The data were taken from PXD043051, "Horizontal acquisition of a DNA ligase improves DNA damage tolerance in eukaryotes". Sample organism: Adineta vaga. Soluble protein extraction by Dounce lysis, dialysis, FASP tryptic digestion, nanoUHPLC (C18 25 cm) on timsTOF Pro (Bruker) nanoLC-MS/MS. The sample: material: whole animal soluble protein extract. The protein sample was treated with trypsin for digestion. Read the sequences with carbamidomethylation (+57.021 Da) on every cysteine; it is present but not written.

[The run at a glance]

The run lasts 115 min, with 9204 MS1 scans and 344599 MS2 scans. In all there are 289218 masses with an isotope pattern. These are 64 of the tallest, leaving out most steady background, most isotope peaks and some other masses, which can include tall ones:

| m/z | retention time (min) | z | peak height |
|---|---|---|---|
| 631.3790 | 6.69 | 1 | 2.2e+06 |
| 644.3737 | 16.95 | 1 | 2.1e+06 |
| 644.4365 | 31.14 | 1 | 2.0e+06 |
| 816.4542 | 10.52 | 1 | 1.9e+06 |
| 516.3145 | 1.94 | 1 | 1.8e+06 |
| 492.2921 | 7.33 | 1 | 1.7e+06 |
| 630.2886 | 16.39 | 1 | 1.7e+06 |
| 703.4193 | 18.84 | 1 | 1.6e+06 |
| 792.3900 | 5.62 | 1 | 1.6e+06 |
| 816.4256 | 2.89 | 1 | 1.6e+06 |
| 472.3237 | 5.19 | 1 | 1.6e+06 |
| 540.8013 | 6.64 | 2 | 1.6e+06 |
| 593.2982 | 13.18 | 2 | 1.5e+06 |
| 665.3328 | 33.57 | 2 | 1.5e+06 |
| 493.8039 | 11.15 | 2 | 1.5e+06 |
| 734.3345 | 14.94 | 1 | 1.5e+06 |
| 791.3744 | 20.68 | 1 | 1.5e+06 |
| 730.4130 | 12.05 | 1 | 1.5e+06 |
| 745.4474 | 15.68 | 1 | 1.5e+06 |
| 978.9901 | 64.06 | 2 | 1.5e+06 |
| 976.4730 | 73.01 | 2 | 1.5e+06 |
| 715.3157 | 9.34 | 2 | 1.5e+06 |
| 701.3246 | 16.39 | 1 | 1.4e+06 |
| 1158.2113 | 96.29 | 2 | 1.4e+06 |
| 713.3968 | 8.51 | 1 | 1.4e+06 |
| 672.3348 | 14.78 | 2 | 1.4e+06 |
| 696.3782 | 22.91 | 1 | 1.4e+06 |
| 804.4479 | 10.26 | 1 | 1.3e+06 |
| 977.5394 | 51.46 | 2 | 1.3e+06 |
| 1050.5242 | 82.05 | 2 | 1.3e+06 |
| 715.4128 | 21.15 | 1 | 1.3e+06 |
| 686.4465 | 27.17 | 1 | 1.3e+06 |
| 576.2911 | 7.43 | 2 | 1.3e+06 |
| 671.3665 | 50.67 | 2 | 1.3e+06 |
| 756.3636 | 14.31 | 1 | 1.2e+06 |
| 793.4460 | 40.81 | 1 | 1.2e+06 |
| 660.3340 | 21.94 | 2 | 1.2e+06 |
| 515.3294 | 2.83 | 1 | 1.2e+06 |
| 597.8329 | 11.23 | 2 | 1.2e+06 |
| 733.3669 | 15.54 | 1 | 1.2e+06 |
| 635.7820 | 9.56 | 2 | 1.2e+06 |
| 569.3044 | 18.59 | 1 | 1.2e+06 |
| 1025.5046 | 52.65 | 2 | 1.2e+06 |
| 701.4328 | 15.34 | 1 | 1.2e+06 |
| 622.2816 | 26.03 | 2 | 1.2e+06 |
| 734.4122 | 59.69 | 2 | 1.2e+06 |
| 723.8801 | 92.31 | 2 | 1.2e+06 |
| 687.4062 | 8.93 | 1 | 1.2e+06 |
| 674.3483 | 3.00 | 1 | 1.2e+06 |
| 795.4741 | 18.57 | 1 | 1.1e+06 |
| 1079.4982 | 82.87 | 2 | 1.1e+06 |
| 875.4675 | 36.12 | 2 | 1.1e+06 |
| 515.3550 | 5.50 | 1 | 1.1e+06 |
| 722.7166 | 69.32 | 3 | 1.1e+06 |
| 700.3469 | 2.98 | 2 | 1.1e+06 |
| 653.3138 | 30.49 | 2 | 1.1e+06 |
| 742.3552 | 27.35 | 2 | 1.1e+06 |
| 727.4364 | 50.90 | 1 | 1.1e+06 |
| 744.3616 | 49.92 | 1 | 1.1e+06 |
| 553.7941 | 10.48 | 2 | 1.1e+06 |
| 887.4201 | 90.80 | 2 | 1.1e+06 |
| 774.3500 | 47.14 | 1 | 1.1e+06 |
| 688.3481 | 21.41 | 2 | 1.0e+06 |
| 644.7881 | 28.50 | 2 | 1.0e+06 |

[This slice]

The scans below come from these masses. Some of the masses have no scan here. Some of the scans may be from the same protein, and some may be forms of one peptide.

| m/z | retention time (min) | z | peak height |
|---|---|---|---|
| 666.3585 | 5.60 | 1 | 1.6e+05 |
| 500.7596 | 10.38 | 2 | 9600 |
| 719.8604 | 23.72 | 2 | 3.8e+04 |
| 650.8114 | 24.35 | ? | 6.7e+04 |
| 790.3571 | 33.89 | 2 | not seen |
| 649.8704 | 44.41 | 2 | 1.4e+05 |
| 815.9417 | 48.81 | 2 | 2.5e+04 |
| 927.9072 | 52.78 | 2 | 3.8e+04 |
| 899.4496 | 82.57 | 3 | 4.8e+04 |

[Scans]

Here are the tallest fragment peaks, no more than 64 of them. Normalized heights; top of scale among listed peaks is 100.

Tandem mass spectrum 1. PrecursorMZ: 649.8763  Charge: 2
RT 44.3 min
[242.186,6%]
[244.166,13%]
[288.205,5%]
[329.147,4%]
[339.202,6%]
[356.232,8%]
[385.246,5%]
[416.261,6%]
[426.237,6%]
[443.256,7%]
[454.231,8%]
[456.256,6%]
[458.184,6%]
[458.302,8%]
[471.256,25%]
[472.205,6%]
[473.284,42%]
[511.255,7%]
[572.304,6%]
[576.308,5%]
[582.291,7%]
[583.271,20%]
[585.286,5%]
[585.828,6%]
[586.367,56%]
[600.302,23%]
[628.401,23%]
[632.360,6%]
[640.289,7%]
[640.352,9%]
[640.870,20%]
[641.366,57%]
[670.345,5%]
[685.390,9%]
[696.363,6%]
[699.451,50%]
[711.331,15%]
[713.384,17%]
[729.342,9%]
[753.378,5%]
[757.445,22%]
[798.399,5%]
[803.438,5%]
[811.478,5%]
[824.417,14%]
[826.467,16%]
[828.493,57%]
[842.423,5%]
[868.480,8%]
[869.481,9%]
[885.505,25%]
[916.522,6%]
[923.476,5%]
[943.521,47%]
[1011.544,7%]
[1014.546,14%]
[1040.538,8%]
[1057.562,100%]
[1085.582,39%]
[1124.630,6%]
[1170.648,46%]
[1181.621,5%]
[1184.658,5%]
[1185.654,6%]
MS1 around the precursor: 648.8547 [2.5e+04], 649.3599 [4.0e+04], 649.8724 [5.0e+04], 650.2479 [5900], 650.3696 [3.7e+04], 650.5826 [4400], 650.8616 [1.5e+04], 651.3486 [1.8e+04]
Marked peaks: 288.205: y(2); 416.261: y(3); 473.284: y(4); 586.367: y(5); 699.451: y(6); 828.493: y(7); 943.521: y(8); 1057.562: y(9); 1170.648: y(10); 585.828: y(10)^2+; 242.186: b(2); 356.232: b(3); 471.256: b(4); 600.302: b(5); 713.384: b(6); 826.467: b(7); 1011.544: b(9); 1124.630: b(10); 456.256: y(4)-NH3; 1040.538: y(9)-NH3; 339.202: b(3)-NH3; 454.231: b(4)-NH3; 582.291: b(5)-H2O; 583.271: b(5)-NH3; 696.363: b(6)-NH3; 572.304: a(5); 685.390: a(6); 640.870: parent-H2O^2+; 641.366: parent-NH3^2+; 472.205: int. LNDE
Candidates:
  KLNDELLGQLR [99%]

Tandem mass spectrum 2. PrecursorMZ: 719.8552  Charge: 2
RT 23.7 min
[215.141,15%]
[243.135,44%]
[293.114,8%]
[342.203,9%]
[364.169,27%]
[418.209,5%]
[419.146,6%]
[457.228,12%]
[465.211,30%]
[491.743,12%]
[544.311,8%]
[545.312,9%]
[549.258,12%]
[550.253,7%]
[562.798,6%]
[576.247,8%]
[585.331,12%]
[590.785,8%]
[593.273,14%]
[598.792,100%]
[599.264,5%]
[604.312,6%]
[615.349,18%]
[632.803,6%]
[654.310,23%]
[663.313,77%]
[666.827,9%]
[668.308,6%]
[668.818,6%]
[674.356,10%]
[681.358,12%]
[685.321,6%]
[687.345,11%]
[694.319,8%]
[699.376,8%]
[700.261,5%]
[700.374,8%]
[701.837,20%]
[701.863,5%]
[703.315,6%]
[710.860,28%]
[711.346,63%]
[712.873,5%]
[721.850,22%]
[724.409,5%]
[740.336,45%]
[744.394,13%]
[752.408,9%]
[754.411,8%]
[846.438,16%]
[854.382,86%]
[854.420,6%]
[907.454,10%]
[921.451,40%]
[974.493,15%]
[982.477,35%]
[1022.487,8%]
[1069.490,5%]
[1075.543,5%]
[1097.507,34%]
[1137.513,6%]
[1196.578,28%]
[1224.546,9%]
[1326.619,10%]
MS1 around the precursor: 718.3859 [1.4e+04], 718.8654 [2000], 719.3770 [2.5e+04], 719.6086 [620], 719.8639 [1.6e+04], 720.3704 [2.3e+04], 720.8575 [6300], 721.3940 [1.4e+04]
Marked peaks: 364.169: y(3); 465.211: y(4); 593.273: y(5); 740.336: y(6); 854.382: y(7); 982.477: y(8); 491.743: y(8)^2+; 1097.507: y(9); 549.258: y(9)^2+; 1196.578: y(10); 598.792: y(10)^2+; 663.313: y(11)^2+; 243.135: b(2); 342.203: b(3); 457.228: b(4); 585.331: b(5); 699.376: b(6); 846.438: b(7); 974.493: b(8); 1075.543: b(9); 576.247: y(5)-NH3; 654.310: y(11)-H2O^2+; 681.358: b(6)-H2O; 215.141: a(2); 711.346: parent-NH3^2+
Candidates:
  IEVDKNFQTGCK [75%]

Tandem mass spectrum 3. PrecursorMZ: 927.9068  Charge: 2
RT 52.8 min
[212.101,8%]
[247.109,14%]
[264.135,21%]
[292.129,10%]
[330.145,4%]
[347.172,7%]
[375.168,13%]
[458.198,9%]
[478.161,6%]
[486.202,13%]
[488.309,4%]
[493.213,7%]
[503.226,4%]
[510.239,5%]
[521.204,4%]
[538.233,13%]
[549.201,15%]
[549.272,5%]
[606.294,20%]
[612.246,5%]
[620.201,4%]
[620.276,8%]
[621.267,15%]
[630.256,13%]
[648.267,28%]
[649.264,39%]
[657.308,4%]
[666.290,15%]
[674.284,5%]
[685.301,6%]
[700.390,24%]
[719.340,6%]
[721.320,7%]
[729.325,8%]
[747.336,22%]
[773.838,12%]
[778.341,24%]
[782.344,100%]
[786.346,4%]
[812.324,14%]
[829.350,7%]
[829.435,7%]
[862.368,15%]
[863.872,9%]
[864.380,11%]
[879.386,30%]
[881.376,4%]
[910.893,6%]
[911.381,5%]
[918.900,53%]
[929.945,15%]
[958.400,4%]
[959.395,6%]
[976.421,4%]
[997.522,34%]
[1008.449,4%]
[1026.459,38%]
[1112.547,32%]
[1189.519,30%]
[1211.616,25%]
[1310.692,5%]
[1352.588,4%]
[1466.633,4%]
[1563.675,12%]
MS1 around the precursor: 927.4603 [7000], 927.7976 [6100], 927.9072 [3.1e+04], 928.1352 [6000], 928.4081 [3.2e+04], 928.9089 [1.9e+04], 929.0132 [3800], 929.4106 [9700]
Marked peaks: 549.272: y(4); 606.294: y(5); 721.320: y(6); 778.341: y(7); 879.386: y(8); 1026.459: y(9); 1189.519: y(10); 1352.588: y(11); 1466.633: y(12); 1563.675: y(13); 782.344: y(13)^2+; 863.872: y(14)^2+; 292.129: b(2); 503.226: b(4); 666.290: b(5); 829.350: b(6); 976.421: b(7); 862.368: y(8)-NH3; 1008.449: y(9)-H2O; 773.838: y(13)-NH3^2+; 486.202: b(4)-NH3; 649.264: b(5)-NH3; 812.324: b(6)-NH3; 958.400: b(7)-H2O; 959.395: b(7)-NH3; 264.135: a(2); 918.900: parent-H2O^2+; 212.101: int. PN; 375.168: int. YPN; 538.233: int. YPNY; 685.301: int. PNYYF; 786.346: int. PNYYFT; 864.380: y(14)^2+ isotope
Candidates:
  QYPNYYFTGDGCEIK [99%]

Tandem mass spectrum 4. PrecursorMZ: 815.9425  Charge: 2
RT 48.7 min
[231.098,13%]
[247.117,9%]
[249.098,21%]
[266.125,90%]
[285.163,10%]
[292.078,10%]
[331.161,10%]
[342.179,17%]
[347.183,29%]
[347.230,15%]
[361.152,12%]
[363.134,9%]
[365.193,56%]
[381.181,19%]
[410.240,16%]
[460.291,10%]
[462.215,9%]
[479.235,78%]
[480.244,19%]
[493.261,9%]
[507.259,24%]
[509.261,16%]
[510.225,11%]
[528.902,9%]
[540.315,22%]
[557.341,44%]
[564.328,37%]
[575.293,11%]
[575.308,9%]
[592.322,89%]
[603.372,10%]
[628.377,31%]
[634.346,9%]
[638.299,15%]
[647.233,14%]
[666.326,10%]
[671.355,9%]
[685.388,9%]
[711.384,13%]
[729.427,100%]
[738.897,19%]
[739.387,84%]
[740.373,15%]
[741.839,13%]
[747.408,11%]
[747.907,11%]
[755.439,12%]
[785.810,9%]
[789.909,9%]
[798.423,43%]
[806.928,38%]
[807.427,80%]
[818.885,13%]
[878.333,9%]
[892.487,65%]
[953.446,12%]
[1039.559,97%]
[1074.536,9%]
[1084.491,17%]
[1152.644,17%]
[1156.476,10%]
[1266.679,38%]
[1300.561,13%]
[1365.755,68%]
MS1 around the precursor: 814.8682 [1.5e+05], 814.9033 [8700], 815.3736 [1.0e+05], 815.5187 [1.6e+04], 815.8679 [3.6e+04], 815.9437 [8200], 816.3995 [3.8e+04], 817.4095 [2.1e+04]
Marked peaks: 460.291: y(4); 557.341: y(5); 628.377: y(6); 729.427: y(7); 892.487: y(8); 1039.559: y(9); 1152.644: y(10); 1266.679: y(11); 1365.755: y(12); 747.408: y(13)^2+; 266.125: b(2); 365.193: b(3); 479.235: b(4); 592.322: b(5); 739.387: b(6); 1074.536: b(9); 540.315: y(5)-NH3; 738.897: y(13)-NH3^2+; 249.098: b(2)-NH3; 347.183: b(3)-H2O; 462.215: b(4)-NH3; 575.293: b(5)-NH3; 564.328: a(5); 806.928: parent-H2O^2+; 807.427: parent-NH3^2+; 342.179: int. QVN; 747.907: y(13)^2+ isotope
Candidates:
  HQVNIFYTAPTAIR [99%]
Looks chimeric with: ETVSEESDIMCLSK/2 at m/z 814.37, with 231.098: b(2); 347.230: y(3); 507.259: y(4); 638.299: y(5); 953.446: y(8)

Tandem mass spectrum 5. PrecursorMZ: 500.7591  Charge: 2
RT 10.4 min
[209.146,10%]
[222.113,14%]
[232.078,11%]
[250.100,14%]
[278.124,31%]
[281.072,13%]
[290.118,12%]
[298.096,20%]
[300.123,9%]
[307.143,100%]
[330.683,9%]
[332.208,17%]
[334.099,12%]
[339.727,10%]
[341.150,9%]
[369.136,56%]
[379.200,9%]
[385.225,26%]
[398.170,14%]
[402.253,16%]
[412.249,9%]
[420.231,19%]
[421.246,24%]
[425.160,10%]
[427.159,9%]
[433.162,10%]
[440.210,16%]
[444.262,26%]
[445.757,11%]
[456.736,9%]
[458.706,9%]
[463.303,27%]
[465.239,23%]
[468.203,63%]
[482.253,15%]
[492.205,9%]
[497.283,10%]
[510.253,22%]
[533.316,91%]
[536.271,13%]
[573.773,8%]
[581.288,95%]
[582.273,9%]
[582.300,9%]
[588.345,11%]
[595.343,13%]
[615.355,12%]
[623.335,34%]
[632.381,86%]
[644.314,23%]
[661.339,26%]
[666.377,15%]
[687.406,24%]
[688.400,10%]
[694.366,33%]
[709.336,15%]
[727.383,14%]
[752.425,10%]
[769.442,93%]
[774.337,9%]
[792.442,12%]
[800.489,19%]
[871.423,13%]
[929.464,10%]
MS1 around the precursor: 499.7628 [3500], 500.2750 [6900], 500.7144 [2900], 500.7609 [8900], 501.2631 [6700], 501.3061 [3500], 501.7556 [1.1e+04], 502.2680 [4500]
Marked peaks: 307.143: y(2); 420.231: y(3); 533.316: y(4); 632.381: y(5); 769.442: y(6); 385.225: y(6)^2+; 929.464: y(7); 465.239: y(7)^2+; 232.078: b(2); 369.136: b(3); 468.203: b(4); 581.288: b(5); 694.366: b(6); 290.118: y(2)-NH3; 615.355: y(5)-NH3; 752.425: y(6)-NH3; 440.210: a(4); 666.377: a(6); 298.096: int. CH; 463.303: int. HVLL; 510.253: int. CHVL
Candidates:
  ACHVLLCK [99%]

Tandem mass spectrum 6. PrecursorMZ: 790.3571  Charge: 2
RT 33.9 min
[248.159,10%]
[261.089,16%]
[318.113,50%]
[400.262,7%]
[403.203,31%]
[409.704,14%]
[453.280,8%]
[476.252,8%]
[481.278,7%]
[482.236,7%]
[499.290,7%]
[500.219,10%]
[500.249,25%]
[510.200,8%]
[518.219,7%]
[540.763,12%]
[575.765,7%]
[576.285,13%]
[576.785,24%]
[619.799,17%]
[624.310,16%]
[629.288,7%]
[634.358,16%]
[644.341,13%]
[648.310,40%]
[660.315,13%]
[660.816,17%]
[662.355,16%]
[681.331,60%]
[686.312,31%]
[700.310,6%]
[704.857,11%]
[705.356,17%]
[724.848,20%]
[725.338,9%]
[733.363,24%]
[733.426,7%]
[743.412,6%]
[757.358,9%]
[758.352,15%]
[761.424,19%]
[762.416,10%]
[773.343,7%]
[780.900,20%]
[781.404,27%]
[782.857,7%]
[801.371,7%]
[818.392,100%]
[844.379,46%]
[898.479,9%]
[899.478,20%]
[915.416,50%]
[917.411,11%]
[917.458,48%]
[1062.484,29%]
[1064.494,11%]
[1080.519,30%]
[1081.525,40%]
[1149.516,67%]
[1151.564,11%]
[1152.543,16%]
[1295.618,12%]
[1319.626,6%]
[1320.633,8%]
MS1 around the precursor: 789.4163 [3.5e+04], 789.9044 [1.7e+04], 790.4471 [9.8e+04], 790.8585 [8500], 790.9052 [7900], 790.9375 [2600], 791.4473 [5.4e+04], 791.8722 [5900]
Marked peaks: 248.159: y(2); 500.249: y(4); 629.288: y(5); 686.312: y(6); 757.358: y(7); 844.379: y(8); 915.416: y(9); 1062.484: y(10); 1149.516: y(11); 1319.626: y(13); 660.315: y(13)^2+; 724.848: y(14)^2+; 261.089: b(2); 318.113: b(3); 518.219: b(5); 482.236: y(4)-H2O; 500.219: b(5)-H2O; 660.816: y(13)^2+ isotope; 1320.633: y(13) isotope
Candidates:
  MEGISFASAGEHDTK [99%]
Looks chimeric with: LGLGSAYVHGSQYAR/2 at m/z 789.91, with 499.290: b(6); 624.310: y(5); 662.355: b(7); 681.331: y(6); 761.424: b(8); 818.392: y(7); 898.479: b(9); 917.458: y(8); 1080.519: y(9); 1151.564: y(10); 1295.618: y(12)

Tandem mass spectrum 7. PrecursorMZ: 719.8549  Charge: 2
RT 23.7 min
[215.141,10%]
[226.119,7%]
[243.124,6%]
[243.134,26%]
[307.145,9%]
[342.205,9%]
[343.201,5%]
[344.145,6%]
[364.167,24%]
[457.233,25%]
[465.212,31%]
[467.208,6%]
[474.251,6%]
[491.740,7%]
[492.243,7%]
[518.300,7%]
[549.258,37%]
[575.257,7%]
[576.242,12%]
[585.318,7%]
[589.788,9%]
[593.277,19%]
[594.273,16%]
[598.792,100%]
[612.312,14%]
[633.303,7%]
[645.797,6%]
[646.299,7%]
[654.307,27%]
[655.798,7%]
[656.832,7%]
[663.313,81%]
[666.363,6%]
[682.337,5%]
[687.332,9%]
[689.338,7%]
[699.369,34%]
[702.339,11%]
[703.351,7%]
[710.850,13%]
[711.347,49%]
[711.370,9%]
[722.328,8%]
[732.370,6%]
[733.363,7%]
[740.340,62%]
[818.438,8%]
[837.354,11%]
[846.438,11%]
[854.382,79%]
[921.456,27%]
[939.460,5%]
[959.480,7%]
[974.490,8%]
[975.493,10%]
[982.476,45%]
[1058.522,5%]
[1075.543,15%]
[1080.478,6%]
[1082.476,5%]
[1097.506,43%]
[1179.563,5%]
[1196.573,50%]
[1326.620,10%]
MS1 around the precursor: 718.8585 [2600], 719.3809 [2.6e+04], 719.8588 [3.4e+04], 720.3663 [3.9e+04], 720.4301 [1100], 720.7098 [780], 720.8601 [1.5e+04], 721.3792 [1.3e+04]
Marked peaks: 307.145: y(2); 364.167: y(3); 465.212: y(4); 593.277: y(5); 740.340: y(6); 854.382: y(7); 982.476: y(8); 491.740: y(8)^2+; 1097.506: y(9); 549.258: y(9)^2+; 1196.573: y(10); 598.792: y(10)^2+; 663.313: y(11)^2+; 243.134: b(2); 342.205: b(3); 457.233: b(4); 585.318: b(5); 699.369: b(6); 846.438: b(7); 974.490: b(8); 1075.543: b(9); 575.257: y(5)-H2O; 576.242: y(5)-NH3; 722.328: y(6)-H2O; 837.354: y(7)-NH3; 1080.478: y(9)-NH3; 1179.563: y(10)-NH3; 589.788: y(10)-H2O^2+; 654.307: y(11)-H2O^2+; 682.337: b(6)-NH3; 1058.522: b(9)-NH3; 215.141: a(2); 818.438: a(7); 710.850: parent-H2O^2+; 711.347: parent-NH3^2+; 343.201: int. VDK; 344.145: int. EVD; 492.243: y(8)^2+ isotope
Candidates:
  IEVDKNFQTGCK [75%]

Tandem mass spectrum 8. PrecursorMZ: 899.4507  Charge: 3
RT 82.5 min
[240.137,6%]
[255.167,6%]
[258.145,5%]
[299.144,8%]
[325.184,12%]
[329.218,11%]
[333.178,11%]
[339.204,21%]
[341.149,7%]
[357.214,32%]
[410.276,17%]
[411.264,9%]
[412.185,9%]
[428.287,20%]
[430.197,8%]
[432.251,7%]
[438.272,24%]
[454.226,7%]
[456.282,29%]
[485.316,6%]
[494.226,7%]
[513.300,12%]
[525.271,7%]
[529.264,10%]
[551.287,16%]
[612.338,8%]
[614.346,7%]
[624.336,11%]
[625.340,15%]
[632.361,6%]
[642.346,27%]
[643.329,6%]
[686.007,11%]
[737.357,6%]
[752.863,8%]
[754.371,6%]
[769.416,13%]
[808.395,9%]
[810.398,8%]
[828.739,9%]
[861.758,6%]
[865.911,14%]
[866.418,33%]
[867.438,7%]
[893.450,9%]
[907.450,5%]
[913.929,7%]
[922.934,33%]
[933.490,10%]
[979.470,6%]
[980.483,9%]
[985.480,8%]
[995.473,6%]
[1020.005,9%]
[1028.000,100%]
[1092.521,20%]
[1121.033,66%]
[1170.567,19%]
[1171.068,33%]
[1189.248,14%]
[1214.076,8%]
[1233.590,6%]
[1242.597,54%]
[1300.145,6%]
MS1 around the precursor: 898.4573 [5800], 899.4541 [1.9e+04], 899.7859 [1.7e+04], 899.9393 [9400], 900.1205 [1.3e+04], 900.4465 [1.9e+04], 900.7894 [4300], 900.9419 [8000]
Marked peaks: 333.178: y(3); 432.251: y(4); 632.361: y(6); 769.416: y(7); 752.863: y(12)^2+; 865.911: y(14)^2+; 922.934: y(15)^2+; 979.470: y(16)^2+; 1028.000: y(17)^2+; 1092.521: y(18)^2+; 1121.033: y(19)^2+; 1170.567: y(20)^2+; 1214.076: y(21)^2+; 1242.597: y(22)^2+; 357.214: b(4); 456.282: b(5); 513.300: b(6); 642.346: b(7); 258.145: y(2)-H2O; 614.346: y(6)-H2O; 913.929: y(15)-H2O^2+; 1233.590: y(22)-H2O^2+; 339.204: b(4)-H2O; 438.272: b(5)-H2O; 624.336: b(7)-H2O; 329.218: a(4); 428.287: a(5); 893.450: parent-H2O^3+; 325.184: int. PIN; 412.185: int. NPEA; 454.226: int. EPIN; 1171.068: y(20)^2+ isotope
Candidates:
  VLGSVGEPINPEAWEWYHTVVGEK [99%]

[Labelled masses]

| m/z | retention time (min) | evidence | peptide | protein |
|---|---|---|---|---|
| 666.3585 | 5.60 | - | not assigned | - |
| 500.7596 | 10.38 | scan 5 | ACHVLLCK | SHC-transforming protein 1 (A0A813UWF7) |
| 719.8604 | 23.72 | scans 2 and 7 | IEVDKNFQTGCK (uncertain) | - |
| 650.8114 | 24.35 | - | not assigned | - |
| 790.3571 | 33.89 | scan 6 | MEGISFASAGEHDTK | SHC-transforming protein 1 (A0A813UWF7) |
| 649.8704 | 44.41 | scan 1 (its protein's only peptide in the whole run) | KLNDELLGQLR | Uncharacterized protein (A0A813X8V1) (rests on one peptide) |
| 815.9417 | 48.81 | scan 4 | HQVNIFYTAPTAIR | Acetyl-coenzyme A synthetase (A0A813W260) |
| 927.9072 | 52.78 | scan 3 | QYPNYYFTGDGCEIK | Acetyl-coenzyme A synthetase (A0A813W260) |
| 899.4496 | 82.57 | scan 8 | VLGSVGEPINPEAWEWYHTVVGEK | Acetyl-coenzyme A synthetase (A0A813W260) |

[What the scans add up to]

- Scans 3, 4 and 8: 3 peptides of Acetyl-coenzyme A synthetase (EDS130_LOCUS7345, A0A813W260, Adineta ricciae). These scans cover residues 455-468, 488-511 and 598-612 of its 758 residues.
- Scans 5 and 6: 2 peptides of SHC-transforming protein 1 (EDS130_LOCUS6206, A0A813UWF7, Adineta ricciae). These scans cover residues 127-141 and 156-163 of its 354 residues.